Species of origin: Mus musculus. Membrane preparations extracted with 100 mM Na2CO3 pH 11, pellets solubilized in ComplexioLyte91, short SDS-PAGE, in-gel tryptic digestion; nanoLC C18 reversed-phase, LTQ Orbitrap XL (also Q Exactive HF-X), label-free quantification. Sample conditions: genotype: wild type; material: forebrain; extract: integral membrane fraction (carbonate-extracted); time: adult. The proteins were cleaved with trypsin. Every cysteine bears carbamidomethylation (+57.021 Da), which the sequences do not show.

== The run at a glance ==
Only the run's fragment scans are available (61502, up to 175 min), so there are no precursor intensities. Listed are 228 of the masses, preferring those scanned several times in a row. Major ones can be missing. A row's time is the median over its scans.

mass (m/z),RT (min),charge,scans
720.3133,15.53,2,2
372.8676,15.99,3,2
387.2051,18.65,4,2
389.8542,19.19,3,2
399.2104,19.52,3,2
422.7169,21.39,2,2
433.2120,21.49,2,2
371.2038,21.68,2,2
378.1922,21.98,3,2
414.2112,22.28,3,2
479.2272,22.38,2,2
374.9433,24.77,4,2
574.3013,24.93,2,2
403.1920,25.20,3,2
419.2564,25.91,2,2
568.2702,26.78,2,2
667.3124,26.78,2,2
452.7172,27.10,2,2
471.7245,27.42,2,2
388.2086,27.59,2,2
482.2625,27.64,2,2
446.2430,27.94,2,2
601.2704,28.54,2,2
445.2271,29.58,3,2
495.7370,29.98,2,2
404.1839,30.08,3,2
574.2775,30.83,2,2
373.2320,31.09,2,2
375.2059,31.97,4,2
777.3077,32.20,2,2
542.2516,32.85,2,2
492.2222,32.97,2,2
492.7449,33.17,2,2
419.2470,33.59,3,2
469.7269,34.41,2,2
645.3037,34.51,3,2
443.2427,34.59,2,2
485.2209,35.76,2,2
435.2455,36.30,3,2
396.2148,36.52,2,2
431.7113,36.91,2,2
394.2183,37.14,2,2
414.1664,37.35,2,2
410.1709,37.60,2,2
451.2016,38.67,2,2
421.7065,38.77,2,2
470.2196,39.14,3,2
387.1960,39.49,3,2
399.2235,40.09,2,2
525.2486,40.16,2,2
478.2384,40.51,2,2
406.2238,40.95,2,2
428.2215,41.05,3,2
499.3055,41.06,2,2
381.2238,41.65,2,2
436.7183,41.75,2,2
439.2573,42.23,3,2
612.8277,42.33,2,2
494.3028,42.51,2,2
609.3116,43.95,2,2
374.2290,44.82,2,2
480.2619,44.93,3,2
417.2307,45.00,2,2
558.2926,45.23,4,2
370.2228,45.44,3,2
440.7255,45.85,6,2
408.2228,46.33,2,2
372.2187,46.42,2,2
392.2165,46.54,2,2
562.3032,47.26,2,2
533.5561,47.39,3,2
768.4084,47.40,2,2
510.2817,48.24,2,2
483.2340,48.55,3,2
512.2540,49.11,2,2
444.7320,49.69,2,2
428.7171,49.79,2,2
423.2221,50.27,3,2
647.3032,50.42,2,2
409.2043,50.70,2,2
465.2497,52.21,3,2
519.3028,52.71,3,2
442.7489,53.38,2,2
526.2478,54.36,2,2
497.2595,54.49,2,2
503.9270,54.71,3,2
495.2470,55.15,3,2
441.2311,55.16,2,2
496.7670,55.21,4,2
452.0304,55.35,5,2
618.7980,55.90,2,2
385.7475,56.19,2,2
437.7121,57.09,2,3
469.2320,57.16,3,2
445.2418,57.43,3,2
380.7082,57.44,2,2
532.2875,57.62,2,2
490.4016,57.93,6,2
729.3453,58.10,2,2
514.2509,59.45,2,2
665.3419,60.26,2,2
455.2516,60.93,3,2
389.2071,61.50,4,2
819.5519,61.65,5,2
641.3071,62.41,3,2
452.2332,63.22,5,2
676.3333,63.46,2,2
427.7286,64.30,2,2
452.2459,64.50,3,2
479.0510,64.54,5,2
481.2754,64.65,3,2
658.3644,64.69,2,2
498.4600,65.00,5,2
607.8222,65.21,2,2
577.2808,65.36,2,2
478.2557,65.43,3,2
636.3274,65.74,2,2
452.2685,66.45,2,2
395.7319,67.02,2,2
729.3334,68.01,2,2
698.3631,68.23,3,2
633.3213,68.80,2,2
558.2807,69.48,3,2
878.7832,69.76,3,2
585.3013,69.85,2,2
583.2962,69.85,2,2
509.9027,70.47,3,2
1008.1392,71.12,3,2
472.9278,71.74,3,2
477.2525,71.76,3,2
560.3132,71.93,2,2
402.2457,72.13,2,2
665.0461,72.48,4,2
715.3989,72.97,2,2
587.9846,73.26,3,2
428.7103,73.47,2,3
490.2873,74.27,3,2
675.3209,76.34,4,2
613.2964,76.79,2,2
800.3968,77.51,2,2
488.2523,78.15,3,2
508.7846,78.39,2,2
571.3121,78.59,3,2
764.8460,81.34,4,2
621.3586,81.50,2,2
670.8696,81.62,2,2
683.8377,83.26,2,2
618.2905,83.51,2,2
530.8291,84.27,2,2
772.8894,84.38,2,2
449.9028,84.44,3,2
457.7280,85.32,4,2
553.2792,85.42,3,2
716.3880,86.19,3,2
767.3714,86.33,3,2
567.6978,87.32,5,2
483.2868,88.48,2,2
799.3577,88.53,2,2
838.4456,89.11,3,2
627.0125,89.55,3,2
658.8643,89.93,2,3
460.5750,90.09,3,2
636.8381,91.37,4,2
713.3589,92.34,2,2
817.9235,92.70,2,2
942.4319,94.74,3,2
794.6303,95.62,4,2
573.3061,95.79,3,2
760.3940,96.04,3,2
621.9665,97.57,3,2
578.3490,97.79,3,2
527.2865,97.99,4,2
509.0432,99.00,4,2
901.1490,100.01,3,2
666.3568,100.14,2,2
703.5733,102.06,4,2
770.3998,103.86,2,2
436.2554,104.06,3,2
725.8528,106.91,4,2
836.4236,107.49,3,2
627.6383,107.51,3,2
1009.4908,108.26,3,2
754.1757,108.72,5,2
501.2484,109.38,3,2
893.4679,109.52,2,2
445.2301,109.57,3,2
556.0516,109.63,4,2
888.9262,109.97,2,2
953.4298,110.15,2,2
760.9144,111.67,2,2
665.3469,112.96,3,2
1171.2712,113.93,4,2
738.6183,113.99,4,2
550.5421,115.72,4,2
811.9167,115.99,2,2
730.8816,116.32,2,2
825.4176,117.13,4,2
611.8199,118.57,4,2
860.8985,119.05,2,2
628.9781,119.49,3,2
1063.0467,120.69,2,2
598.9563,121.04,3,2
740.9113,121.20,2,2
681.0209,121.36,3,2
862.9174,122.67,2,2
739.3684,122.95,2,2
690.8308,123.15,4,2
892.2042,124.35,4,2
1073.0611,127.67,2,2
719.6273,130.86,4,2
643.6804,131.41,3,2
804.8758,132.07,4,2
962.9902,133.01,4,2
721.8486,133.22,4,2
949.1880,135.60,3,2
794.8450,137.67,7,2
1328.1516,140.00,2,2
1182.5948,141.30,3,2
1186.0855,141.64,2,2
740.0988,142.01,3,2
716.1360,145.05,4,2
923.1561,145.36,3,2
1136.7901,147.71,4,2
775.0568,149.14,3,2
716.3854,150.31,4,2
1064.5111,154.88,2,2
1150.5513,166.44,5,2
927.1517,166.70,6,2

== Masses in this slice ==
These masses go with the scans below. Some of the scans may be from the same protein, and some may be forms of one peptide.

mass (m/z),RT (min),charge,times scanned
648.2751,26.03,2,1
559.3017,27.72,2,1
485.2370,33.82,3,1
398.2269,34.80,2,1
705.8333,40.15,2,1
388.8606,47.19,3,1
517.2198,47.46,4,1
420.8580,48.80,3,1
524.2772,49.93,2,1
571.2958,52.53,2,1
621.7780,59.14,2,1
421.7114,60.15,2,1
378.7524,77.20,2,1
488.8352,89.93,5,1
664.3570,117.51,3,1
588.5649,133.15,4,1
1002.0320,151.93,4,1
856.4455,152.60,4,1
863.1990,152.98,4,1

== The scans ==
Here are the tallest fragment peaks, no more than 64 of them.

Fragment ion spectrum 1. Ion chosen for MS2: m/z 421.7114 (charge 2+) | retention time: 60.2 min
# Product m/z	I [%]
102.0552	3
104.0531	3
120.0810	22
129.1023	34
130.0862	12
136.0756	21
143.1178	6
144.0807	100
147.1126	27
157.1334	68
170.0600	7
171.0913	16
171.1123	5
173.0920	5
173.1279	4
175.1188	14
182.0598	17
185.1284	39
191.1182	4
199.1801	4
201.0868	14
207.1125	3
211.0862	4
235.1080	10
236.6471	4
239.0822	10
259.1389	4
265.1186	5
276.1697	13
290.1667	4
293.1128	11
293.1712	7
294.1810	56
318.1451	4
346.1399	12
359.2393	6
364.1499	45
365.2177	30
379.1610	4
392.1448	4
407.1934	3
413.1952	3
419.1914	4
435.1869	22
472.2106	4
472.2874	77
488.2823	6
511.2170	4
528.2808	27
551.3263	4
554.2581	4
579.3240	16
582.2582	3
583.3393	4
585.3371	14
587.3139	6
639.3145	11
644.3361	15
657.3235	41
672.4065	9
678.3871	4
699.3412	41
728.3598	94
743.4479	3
Assigned peaks: nothing assigned
Putative peptide: unknown

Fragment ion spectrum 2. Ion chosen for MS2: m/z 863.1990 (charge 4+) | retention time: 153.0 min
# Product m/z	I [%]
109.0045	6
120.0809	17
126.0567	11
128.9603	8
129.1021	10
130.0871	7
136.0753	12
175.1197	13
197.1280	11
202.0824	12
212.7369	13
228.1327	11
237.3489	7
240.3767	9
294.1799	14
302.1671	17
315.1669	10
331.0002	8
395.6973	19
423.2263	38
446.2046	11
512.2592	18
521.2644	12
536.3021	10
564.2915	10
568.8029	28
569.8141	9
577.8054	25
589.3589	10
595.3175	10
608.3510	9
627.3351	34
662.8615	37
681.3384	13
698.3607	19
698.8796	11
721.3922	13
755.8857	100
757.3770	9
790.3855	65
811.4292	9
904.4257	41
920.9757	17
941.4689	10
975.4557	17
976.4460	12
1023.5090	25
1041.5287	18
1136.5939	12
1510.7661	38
Assigned peaks: nothing assigned
Putative peptide: unknown

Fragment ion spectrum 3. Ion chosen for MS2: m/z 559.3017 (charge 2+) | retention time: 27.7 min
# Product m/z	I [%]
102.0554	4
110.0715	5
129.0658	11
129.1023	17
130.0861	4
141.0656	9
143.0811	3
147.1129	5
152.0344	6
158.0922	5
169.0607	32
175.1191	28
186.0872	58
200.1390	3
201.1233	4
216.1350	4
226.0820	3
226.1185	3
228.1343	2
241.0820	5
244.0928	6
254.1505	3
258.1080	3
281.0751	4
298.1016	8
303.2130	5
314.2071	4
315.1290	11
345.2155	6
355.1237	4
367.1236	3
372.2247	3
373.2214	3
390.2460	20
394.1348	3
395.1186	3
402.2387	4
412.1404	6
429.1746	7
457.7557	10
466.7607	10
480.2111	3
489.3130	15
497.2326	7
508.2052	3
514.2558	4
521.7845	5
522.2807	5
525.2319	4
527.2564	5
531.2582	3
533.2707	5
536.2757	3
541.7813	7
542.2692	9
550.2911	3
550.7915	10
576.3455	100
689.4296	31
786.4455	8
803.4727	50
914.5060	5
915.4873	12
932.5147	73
Assigned peaks: nothing assigned
Putative peptide: unknown

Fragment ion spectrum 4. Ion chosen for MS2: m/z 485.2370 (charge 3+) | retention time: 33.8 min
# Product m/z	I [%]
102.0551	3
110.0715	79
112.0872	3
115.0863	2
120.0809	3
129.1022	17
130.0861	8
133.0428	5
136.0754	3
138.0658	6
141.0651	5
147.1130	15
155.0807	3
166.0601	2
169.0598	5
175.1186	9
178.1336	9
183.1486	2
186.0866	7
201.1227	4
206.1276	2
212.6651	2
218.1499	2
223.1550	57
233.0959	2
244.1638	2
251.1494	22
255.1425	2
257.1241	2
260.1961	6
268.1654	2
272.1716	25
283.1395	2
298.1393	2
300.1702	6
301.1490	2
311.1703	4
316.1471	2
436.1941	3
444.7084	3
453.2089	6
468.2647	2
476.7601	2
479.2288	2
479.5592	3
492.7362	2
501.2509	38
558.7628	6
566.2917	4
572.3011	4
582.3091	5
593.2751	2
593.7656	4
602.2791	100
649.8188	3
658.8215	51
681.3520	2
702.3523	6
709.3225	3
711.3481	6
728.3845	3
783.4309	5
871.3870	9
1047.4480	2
Assigned peaks:
y(1) +R 175.1186
y(2) +P 272.1716
y(5)(2+) +NGR 300.1702
y(6) +E 728.3845
y(7)(2+) +C 444.7084
y(8)(2+) +I 501.2509
y(9)(2+) +D 558.7628
y(10)(2+) +S 602.2791
y(11)(2+) +I 658.8215
b(2) +HI 251.1494
b(4) +SD 453.2089
b(5) +I 566.2917
y(2)-17 255.1425
y(3)-17(2+) 206.1276
y(4)-17 468.2647
y(5)-17 582.3091
y(6)-17 711.3481
y(7)-17 871.3870
y(7)-17(2+) 436.1941
y(8)-17(2+) 492.7362
y(10)-18(2+) 593.2751
y(10)-17(2+) 593.7656
y(11)-18(2+) 649.8188
a(2) 223.1550
prec-18(3+) 479.2288
prec-17(3+) 479.5592
internal IS 201.1227
internal ISD-18 298.1393
internal ISD 316.1471
imm(E) 102.0551
imm(H) 110.0715
imm(R-17) 112.0872
imm(C(cam)) 133.0428
Putative peptide: HISDICENGRPR
Chance of being right: 99%
Alternatives: none close

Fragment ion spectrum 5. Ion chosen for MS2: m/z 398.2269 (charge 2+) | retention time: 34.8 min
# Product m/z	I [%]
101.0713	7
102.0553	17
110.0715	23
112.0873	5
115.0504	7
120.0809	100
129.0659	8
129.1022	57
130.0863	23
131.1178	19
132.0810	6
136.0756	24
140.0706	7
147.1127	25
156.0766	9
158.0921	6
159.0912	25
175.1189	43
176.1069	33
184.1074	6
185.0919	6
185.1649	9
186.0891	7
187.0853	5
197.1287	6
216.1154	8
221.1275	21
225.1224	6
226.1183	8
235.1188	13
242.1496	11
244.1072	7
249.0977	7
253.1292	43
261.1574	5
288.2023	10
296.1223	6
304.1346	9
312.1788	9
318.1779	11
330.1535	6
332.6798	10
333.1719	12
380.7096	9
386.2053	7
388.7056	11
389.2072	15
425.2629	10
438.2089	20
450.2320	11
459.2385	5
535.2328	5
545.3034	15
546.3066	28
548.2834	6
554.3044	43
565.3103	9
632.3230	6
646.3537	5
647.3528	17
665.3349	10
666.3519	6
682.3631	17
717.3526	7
Assigned peaks:
y(1) +R 175.1189
y(2) +L 288.2023
y(3) +H 425.2629
y(4) +E 554.3044
y(6) +AG 682.3631
b(3) +IAG 242.1496
y(1)-17 158.0921
y(6)-17 665.3349
y(6)-18(2+) 332.6798
y(6)-17(2+) 333.1719
imm(E) 102.0553
imm(H) 110.0715
imm(R-17) 112.0873
Putative peptide: IAGEHLR
Chance of being right: 65%
Alternatives: LEAGLHR, probability 30%

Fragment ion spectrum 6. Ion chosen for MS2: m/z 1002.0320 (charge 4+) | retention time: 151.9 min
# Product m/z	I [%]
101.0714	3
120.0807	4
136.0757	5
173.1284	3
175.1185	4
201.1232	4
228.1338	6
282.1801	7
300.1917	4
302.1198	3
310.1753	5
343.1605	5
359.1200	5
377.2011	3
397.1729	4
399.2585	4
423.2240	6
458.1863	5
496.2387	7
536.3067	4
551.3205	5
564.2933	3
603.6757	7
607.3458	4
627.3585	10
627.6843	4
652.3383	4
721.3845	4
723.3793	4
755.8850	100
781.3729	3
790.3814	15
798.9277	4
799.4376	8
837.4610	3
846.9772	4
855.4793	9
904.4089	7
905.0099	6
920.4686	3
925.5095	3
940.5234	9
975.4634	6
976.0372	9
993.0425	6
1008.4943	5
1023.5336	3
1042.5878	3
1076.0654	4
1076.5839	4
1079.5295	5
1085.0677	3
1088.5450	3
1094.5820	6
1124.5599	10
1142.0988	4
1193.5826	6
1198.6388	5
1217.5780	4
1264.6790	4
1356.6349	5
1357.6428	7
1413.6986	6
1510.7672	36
Assigned peaks:
y(1) +R 175.1185
y(4) +NQF 564.2933
y(6) +PE 790.3814
y(8) +AN 975.4634
y(9) +L 1088.5450
y(10) +E 1217.5780
y(12) +PV 1413.6986
y(13) +P 1510.7672
y(13)(2+) 755.8850
b(2) +VQ 228.1338
b(3) +D 343.1605
b(8) 925.5095
b(14)(2+) 798.9277
b(15)(2+) +I 855.4793
b(16)(2+) +V 905.0099
b(16)(3+) 603.6757
b(17)(2+) +A 940.5234
b(18)(2+) +A 976.0372
b(20)(2+) +MS 1085.0677
b(21)(2+) +N 1142.0988
b(22)(2+) +L 1198.6388
b(22)(3+) 799.4376
b(20)-18(2+) 1076.0654
b(20)-17(2+) 1076.5839
internal PPVE 423.2240
internal PPVEL 536.3067
internal PPVELA 607.3458
imm(Q) 101.0714
imm(F) 120.0807
Putative peptide: VQDIKNNLKEAIETIVAAMSNLVPPVELANPENQFR
Chance of being right: 99%
Alternatives: none close

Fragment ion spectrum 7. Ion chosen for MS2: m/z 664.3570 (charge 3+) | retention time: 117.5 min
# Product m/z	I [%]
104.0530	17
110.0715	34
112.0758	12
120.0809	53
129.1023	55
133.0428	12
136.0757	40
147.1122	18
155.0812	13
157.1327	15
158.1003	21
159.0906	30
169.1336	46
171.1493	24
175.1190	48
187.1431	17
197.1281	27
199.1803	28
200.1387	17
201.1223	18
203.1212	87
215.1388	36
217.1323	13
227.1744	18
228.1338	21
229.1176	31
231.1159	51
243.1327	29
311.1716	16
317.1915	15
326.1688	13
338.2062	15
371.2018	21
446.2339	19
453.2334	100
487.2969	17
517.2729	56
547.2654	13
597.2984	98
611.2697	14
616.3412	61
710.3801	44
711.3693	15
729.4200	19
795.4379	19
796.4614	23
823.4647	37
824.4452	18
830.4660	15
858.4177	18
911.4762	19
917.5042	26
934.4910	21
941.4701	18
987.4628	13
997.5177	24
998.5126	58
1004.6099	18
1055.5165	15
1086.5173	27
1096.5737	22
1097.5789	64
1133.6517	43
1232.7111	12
Assigned peaks:
y(1) +K 147.1122
y(3) +HS 371.2018
y(5) +PE 597.2984
y(6) +I 710.3801
y(7) +I 823.4647
b(3) +GGI 228.1338
b(10) 941.4701
b(11) +N 1055.5165
y(1)-18 129.1023
a(3) 200.1387
internal PVN 311.1716
internal EPV 326.1688
imm(H) 110.0715
imm(F) 120.0809
Putative peptide: GGIGPFSEPVNIIIPEHSK
Chance of being right: 90%
Alternatives: none close

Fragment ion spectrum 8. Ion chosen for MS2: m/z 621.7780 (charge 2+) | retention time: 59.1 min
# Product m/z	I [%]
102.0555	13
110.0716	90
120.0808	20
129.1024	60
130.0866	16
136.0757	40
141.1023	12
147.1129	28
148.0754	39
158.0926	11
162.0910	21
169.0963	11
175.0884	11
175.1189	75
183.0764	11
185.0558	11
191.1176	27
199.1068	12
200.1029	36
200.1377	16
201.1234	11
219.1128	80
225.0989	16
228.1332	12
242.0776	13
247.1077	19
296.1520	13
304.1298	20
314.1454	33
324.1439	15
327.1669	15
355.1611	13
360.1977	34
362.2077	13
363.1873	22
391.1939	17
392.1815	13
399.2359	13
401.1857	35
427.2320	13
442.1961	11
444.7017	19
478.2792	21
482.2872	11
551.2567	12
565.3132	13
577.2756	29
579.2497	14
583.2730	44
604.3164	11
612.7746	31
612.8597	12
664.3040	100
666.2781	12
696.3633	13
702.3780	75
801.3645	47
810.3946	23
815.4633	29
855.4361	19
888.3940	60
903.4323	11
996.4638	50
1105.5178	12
Assigned peaks:
y(1) +R 175.1189
y(3) +SE 391.1939
y(4) +W 577.2756
y(5) +S 664.3040
y(6) +H 801.3645
y(6)(2+) 401.1857
y(7) +S 888.3940
y(7)(2+) 444.7017
b(2) +SN(-nh3) 185.0558
b(3) +G 242.0776
b(4) +L 355.1611
b(5) +S 442.1961
b(6) +H 579.2497
b(7) +S 666.2781
y(1)-17 158.0926
y(5)-17(2+) 324.1439
y(6)-18(2+) 392.1815
a(4) 327.1669
a(6) 551.2567
prec-18(2+) 612.7746
imm(E) 102.0555
imm(H) 110.0716
Putative peptide: SN(-nh3)GLSHSWSER
Chance of being right: 70%
Alternatives: none close

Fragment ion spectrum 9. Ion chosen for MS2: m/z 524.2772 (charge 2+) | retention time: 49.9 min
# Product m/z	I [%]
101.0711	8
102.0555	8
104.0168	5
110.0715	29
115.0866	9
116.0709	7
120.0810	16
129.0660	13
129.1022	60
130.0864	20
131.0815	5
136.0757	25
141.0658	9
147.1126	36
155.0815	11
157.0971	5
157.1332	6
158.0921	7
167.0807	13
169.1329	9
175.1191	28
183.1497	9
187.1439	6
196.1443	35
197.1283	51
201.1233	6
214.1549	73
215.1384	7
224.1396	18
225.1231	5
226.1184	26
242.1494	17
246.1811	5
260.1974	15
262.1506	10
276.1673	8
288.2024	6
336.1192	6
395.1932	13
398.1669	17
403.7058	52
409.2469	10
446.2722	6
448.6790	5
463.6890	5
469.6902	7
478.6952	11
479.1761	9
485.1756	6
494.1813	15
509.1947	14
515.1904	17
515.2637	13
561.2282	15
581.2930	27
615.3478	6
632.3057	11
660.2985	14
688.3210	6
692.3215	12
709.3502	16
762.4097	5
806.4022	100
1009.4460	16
Assigned peaks:
y(1) +K 147.1126
y(2) +V 246.1811
y(3) +Y 409.2469
y(5) +GD 581.2930
y(6) +Q 709.3502
y(7) +P 806.4022
y(7)(2+) 403.7058
b(2) +QL 242.1494
y(1)-18 129.1022
y(1)-17 130.0864
y(6)-17 692.3215
y(7)-17(2+) 395.1932
b(2)-18 224.1396
b(2)-17 225.1231
a(1) 101.0711
a(2) 214.1549
internal PQ 226.1184
internal GDY 336.1192
internal PQGD 398.1669
internal PQGDY 561.2282
internal PQGDYV 660.2985
imm(Y) 136.0757
Putative peptide: QLPQGDYVK
Chance of being right: 99%
Alternatives: none close

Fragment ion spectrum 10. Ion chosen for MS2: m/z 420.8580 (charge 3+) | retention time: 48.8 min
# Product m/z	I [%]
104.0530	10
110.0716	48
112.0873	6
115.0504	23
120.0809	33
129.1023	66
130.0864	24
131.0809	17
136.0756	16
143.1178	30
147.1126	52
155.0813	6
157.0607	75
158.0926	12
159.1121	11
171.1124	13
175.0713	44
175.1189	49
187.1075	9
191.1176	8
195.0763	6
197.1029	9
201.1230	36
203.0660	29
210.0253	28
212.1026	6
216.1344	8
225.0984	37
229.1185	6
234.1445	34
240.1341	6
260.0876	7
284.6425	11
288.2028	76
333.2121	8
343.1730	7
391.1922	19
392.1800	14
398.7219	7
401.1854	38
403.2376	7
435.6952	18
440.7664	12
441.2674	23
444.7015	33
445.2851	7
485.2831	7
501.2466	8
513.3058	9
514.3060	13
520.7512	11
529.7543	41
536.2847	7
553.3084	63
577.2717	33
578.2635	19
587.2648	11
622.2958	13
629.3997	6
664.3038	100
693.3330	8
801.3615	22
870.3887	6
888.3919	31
Assigned peaks:
y(1) +R 175.1189
y(3) +SE 391.1922
y(4) +W 577.2717
y(5) +S 664.3038
y(6) +H 801.3615
y(6)(2+) 401.1854
y(7) +S 888.3919
y(7)(2+) 444.7015
y(8)(2+) +L 501.2466
y(9)(2+) +G 529.7543
y(10)(2+) +N(deam) 587.2648
b(2) +SN(deam) 203.0660
b(3) +G 260.0876
b(8)(2+) 435.6952
y(1)-17 158.0926
y(6)-18(2+) 392.1800
y(9)-18(2+) 520.7512
y(10)-18(2+) 578.2635
a(2) 175.0713
internal GL-28 143.1178
internal GL 171.1124
internal SH-28 197.1029
internal LS 201.1230
internal SH 225.0984
imm(H) 110.0716
imm(R-17) 112.0873
Putative peptide: SN(deam)GLSHSWSER
Chance of being right: 99%
Alternatives: none close

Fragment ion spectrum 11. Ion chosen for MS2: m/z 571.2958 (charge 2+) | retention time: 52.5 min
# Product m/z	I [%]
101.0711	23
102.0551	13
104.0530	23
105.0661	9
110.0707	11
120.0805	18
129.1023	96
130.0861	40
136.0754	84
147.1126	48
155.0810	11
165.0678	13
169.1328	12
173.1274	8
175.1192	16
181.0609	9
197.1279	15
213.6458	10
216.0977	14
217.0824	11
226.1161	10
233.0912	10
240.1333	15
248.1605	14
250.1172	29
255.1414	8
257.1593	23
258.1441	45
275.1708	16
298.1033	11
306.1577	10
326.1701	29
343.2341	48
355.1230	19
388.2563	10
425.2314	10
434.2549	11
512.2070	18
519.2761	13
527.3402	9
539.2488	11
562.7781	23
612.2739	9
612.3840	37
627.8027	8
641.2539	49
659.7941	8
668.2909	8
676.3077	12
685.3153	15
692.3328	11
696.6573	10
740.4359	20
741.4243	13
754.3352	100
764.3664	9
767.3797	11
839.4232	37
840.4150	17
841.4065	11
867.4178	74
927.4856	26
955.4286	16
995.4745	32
Assigned peaks:
y(1) +K 147.1126
y(2) +Q 275.1708
y(3) +I 388.2563
b(4) 512.2070
b(5) +E 641.2539
b(6) +L 754.3352
b(7) +I 867.4178
b(8) +Q 995.4745
y(1)-18 129.1023
y(1)-17 130.0861
y(2)-18 257.1593
y(2)-17 258.1441
a(7) 839.4232
prec-17(2+) 562.7781
imm(Q) 101.0711
imm(E) 102.0551
Putative peptide: (pyro)-QREDELIQK
Chance of being right: 99%
Alternatives: none close

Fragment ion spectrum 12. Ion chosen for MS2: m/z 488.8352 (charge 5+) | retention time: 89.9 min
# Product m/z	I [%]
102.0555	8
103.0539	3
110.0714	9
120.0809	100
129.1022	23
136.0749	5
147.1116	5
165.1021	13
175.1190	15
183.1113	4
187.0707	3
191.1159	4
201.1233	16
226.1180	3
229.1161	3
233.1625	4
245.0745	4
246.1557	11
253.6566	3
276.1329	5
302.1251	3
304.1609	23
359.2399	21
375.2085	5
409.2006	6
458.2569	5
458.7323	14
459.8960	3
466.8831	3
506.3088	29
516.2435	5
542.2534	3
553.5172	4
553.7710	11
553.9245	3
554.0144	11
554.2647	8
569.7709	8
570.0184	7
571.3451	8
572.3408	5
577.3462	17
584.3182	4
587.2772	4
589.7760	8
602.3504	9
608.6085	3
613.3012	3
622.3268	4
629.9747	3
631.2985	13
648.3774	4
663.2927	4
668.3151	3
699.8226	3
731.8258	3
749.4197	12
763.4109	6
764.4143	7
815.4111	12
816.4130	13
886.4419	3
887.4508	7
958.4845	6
Assigned peaks:
y(1) +R 175.1190
y(2) +E 304.1609
y(7)(2+) 409.2006
y(8)(2+) +V 458.7323
y(9)(2+) +D 516.2435
y(10)(2+) +F 589.7760
y(11)(2+) +M(ox) 663.2927
y(12)(2+) +H 731.8258
b(2) +FQ 276.1329
b(3) +V 375.2085
y(11)-64(2+) 631.2985
y(12)-64(2+) 699.8226
imm(E) 102.0555
imm(H) 110.0714
imm(F) 120.0809
Putative peptide: FQVDKVNFHM(ox)FDVGGQRDER
Chance of being right: 99%
Alternatives: none close
Likely co-fragmented peptide: KISEIEDAAFLAR (3+, m/z 488.27): y(2) 246.1557, y(3) 359.2399, b(4) 458.2569, y(4) 506.3088, b(5) 571.3451, y(5) 577.3462, y(6) 648.3774, y(7) 763.4109, b(7) 815.4111

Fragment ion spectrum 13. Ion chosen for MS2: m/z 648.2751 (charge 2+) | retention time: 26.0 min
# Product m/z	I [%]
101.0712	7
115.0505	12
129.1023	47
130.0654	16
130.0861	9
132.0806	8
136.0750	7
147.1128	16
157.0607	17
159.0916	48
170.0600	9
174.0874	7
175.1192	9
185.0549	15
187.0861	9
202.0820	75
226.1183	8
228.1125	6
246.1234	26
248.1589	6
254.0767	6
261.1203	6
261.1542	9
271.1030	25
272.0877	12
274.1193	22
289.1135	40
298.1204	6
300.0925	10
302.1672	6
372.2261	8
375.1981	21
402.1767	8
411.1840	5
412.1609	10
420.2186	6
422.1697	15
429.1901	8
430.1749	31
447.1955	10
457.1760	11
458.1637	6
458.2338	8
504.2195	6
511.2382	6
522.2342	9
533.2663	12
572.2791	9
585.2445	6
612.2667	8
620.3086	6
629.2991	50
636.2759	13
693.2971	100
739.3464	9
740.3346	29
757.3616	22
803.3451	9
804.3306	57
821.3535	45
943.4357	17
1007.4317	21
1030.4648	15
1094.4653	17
Assigned peaks:
y(1) +K 147.1128
y(2) +N 261.1542
y(4) +GG 375.1981
y(5) +M(ox) 522.2342
y(6) +N 636.2759
y(7) +G 693.2971
y(8) +Q 821.3535
y(8)(2+) 411.1840
y(9) +W 1007.4317
y(9)(2+) 504.2195
y(10) +S 1094.4653
b(2) +SN 202.0820
b(3) +S 289.1135
y(1)-18 129.1023
y(1)-17 130.0861
y(5)-64 458.2338
y(6)-64 572.2791
y(7)-64 629.2991
y(8)-64 757.3616
y(8)-17 804.3306
y(9)-64 943.4357
y(10)-64 1030.4648
b(2)-17 185.0549
b(3)-18 271.1030
b(3)-17 272.0877
b(4)-18 457.1760
b(4)-17 458.1637
b(5)-18 585.2445
a(2) 174.0874
a(3) 261.1203
internal GG 115.0505
internal SW-28 246.1234
internal SW 274.1193
internal SWQ 402.1767
imm(Q) 101.0712
imm(W) 159.0916
Putative peptide: SNSWQGNM(ox)GGNK
Chance of being right: 99%
Alternatives: none close

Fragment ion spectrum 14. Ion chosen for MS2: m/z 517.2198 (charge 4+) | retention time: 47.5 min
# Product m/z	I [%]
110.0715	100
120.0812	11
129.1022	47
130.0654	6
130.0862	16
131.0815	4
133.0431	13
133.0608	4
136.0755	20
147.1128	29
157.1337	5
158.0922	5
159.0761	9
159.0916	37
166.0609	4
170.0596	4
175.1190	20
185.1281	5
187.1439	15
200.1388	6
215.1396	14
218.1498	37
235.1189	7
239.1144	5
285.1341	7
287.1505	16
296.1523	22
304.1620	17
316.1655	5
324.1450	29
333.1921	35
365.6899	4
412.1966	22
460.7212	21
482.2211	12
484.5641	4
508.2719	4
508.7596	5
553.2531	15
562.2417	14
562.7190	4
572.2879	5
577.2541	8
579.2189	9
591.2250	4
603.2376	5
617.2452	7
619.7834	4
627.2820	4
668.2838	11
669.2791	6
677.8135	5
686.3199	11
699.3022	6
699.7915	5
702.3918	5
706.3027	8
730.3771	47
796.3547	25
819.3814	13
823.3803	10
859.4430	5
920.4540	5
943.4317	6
Assigned peaks:
y(1) +K 147.1128
y(2) +A 218.1498
y(5) +NDD 562.2417
y(6) +H 699.3022
y(7) +P 796.3547
y(8) +F 943.4317
y(11)(2+) +GTH 619.7834
y(12)(2+) +C 699.7915
b(2) +HW 324.1450
b(4) +TG 482.2211
b(5) +A 553.2531
b(6) +D 668.2838
y(1)-18 129.1022
y(1)-17 130.0862
y(2)-18 200.1388
a(2) 296.1523
internal TG-28 131.0815
internal TG 159.0761
internal PH 235.1189
internal TH 239.1144
internal HF 285.1341
internal PHNDD 579.2189
imm(H) 110.0715
imm(F) 120.0812
imm(C(cam)) 133.0431
imm(W) 159.0916
Putative peptide: HWTGADCGTHFPHNDDAK
Chance of being right: 99%
Alternatives: none close

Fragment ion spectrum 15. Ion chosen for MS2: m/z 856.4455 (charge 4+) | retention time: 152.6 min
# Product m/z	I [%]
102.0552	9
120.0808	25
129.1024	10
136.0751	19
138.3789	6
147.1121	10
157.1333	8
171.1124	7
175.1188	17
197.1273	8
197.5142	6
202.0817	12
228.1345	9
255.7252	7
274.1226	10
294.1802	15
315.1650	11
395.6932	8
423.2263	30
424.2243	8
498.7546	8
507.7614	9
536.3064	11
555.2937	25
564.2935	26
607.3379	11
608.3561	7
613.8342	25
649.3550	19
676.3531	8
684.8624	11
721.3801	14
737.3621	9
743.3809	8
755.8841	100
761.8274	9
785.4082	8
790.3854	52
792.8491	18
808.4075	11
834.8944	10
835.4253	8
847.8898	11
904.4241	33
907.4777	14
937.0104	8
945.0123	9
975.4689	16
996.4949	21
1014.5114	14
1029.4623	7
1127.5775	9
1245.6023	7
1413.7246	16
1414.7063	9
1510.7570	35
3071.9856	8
Assigned peaks:
y(1) +R 175.1188
y(4) +NQF 564.2935
y(6) +PE 790.3854
y(6)(2+) 395.6932
y(7) +N 904.4241
y(8) +A 975.4689
y(12) 1413.7246
y(13) +P 1510.7570
y(13)(2+) 755.8841
b(9) 1014.5114
b(9)(2+) 507.7614
b(10) +I 1127.5775
b(11)(2+) +V 613.8342
b(12)(2+) +A 649.3550
b(13)(2+) +A 684.8624
b(17)(2+) 907.4777
b(9)-18 996.4949
b(9)-18(2+) 498.7546
b(10)-18(2+) 555.2937
b(13)-17(2+) 676.3531
b(15)-17(2+) 785.4082
a(2) 202.0817
a(3) 315.1650
internal VA 171.1124
internal VP 197.1273
internal NL 228.1345
internal AAM 274.1226
internal VPP 294.1802
internal PPVE 423.2263
internal PPVEL 536.3064
imm(E) 102.0552
imm(F) 120.0808
Putative peptide: NN(deam)LKEAIETIVAAMSNLVPPVELANPENQFR
Chance of being right: 45%
Alternatives: N(deam)NLKEAIETIVAAMSNLVPPVELANPENQFR, probability 40%

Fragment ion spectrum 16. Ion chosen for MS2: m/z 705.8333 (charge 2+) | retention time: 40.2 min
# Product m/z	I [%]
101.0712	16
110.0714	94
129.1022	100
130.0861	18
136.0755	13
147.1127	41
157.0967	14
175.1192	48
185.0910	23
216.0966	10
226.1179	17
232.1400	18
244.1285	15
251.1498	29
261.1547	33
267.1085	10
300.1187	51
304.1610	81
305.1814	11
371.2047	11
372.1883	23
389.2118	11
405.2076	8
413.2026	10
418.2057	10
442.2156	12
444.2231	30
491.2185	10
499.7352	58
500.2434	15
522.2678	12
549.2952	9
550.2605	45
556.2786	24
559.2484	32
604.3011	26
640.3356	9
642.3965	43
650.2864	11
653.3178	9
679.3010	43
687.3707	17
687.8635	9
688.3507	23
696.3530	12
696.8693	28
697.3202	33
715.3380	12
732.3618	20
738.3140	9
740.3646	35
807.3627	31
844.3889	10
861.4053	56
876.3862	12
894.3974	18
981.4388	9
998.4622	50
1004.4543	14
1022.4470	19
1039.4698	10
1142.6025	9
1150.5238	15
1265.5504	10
Assigned peaks:
y(1) +K 147.1127
y(2) +N 261.1547
y(3) +Q 389.2118
y(5) +SQ 604.3011
y(6) +Q 732.3618
y(7) +E 861.4053
y(8) +H 998.4622
y(8)(2+) 499.7352
y(9)(2+) +L 556.2786
b(2) +(fo)-GV 185.0910
b(3) +D 300.1187
b(4) +L 413.2026
b(5) +H 550.2605
b(6) +E 679.3010
b(7) +Q 807.3627
b(8) +S 894.3974
b(9) +Q 1022.4470
y(1)-18 129.1022
y(1)-17 130.0861
y(2)-17 244.1285
y(3)-18 371.2047
y(3)-17 372.1883
y(4)-17 500.2434
y(6)-17 715.3380
y(8)-17 981.4388
y(8)-17(2+) 491.2185
b(8)-18 876.3862
a(2) 157.0967
a(5) 522.2678
prec-17(2+) 697.3202
internal QS 216.0966
internal LH 251.1498
internal HE 267.1085
imm(Q) 101.0712
imm(H) 110.0714
Putative peptide: (fo)-GVDLHEQSQQNK
Chance of being right: 90%
Alternatives: none close

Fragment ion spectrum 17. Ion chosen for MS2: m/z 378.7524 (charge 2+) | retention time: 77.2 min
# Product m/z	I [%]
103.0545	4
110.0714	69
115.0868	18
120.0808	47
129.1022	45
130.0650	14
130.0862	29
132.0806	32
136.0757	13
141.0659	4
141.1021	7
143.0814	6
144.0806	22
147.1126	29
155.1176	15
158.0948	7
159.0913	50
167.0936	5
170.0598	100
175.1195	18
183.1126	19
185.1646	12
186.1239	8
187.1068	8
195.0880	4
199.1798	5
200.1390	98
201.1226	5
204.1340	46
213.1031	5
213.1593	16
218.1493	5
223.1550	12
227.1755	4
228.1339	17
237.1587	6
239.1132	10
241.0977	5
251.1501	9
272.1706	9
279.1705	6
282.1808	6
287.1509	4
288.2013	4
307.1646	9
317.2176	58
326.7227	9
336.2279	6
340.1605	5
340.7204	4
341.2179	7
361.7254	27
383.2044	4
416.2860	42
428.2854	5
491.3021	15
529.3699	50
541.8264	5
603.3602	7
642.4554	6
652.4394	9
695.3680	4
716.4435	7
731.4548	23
Assigned peaks:
y(1) +K 147.1126
y(2) +G 204.1340
y(3) +L 317.2176
y(4) +V 416.2860
y(5) +L 529.3699
y(6) +L 642.4554
b(2) +NL 228.1339
b(3) +L 341.2179
y(1)-18 129.1022
y(1)-17 130.0862
y(2)-18 186.1239
y(2)-17 187.1068
a(2) 200.1390
Putative peptide: NLLVLGK
Chance of being right: 99%
Alternatives: none close

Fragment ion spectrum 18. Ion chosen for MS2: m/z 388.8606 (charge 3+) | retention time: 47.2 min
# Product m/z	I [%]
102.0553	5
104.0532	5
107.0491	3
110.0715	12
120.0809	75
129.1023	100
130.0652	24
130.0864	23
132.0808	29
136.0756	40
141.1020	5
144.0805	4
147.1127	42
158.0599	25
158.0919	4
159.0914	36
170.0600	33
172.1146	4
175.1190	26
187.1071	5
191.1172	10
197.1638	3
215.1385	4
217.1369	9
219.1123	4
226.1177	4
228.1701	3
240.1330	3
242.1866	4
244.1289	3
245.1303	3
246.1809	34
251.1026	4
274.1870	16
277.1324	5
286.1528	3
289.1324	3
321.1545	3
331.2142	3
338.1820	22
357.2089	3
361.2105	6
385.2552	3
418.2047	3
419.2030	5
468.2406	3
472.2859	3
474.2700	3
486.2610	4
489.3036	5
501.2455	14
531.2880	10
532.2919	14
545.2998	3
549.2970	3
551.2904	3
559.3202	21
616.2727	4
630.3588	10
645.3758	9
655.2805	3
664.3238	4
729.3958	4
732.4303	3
Assigned peaks:
y(1) +R 175.1190
y(2) +Y 338.1820
y(3) +Y 501.2455
y(4) +D 616.2727
b(2) +KI 242.1866
b(6) 664.3238
y(1)-17 158.0919
y(2)-17 321.1545
y(5)-18 655.2805
b(4)-18 474.2700
b(5)-18 531.2880
imm(Y) 136.0756
Putative peptide: KIYSGDYYR
Chance of being right: 99%
Alternatives: none close

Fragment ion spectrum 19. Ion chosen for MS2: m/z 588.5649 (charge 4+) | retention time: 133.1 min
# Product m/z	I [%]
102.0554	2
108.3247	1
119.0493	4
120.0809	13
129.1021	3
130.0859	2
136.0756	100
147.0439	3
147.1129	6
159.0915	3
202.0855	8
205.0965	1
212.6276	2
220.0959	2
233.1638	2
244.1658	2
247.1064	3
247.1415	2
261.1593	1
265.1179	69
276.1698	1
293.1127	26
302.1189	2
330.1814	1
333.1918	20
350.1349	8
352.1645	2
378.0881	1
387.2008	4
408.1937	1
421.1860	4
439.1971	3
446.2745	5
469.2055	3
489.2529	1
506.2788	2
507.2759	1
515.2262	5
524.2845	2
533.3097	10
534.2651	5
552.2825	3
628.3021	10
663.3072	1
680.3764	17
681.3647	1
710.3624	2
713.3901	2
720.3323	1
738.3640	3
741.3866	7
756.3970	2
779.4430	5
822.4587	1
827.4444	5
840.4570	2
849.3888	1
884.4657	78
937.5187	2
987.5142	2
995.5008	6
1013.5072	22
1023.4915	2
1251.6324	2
Assigned peaks:
y(1) +K 147.1129
y(2) +P 244.1658
y(6) 779.4430
y(8) +SA 937.5187
y(11) +ADQ 1251.6324
y(13)(2+) +FL 756.3970
b(4) 515.2262
b(5) +L 628.3021
b(6) +I 741.3866
b(7) +V 840.4570
b(8) +F 987.5142
y(1)-18 129.1021
y(1)-17 130.0859
y(5)-17(2+) 333.1918
y(9)-18(2+) 524.2845
a(1) 102.0554
a(6) 713.3901
internal PYF 408.1937
imm(F) 120.0809
imm(Y) 136.0756
Putative peptide: ERNDLIVFLADQSAPYFKPK
Chance of being right: 99%
Alternatives: none close
Likely co-fragmented peptide: YEGFFSLWK (2+, m/z 588.79): b(2) 293.1127, b(3) 350.1349, y(3) 446.2745, y(4) 533.3097, y(5) 680.3764, y(6) 827.4444, y(7) 884.4657, y(8) 1013.5072

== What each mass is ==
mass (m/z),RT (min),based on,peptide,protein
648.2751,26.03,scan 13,SNSWQGNM(ox)GGNK,Adam22
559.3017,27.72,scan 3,unassigned,-
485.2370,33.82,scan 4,HISDICENGRPR,Adam22
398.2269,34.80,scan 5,IAGEHLR (uncertain),"Gpc6, if the peptide is right"
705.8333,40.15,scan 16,(fo)-GVDLHEQSQQNK,Rab5b
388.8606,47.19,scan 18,KIYSGDYYR,Mertk (or a close relative)
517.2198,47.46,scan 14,HWTGADCGTHFPHNDDAK,Adam22
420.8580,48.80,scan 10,SN(deam)GLSHSWSER,Adam22
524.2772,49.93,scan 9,QLPQGDYVK,Adam22
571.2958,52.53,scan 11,(pyro)-QREDELIQK,Bmerb1
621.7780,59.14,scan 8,SN(-nh3)GLSHSWSER (uncertain),"Adam22, if the peptide is right"
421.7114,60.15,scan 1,unassigned,-
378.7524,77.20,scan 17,NLLVLGK,Mertk
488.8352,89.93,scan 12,FQVDKVNFHM(ox)FDVGGQRDER,Gnas (or a close relative)
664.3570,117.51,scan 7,GGIGPFSEPVNIIIPEHSK,Mertk
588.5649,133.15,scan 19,ERNDLIVFLADQSAPYFKPK,Itfg1
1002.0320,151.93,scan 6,VQDIKNNLKEAIETIVAAMSNLVPPVELANPENQFR,Gnas
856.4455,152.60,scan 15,NN(deam)LKEAIETIVAAMSNLVPPVELANPENQFR (site uncertain),Gnas
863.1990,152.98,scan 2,unassigned,-

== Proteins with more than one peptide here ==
- Scans 4, 9, 10, 13 and 14: 5 peptides of Disintegrin and metalloproteinase domain-containing protein 22 (Adam22, Q9R1V6). These scans cover residues 703-720, 766-774, 802-812 and 818-841 of its 904 residues. Scan 8 may belong here too.
- Scans 6, 12 and 15: 3 peptides of Guanine nucleotide-binding protein G(s) subunit alpha isoforms XLas (Gnas, Q6R0H7). These scans cover residues 831-866 and 951-970 of its 1133 residues. 1 of the peptides could also come from a close relative.
- Scans 7, 17 and 18: 3 peptides of Tyrosine-protein kinase Mer (Mertk, Q60805). These scans cover residues 462-480, 580-586 and 742-750 of its 994 residues. 1 of the peptides could also come from a close relative.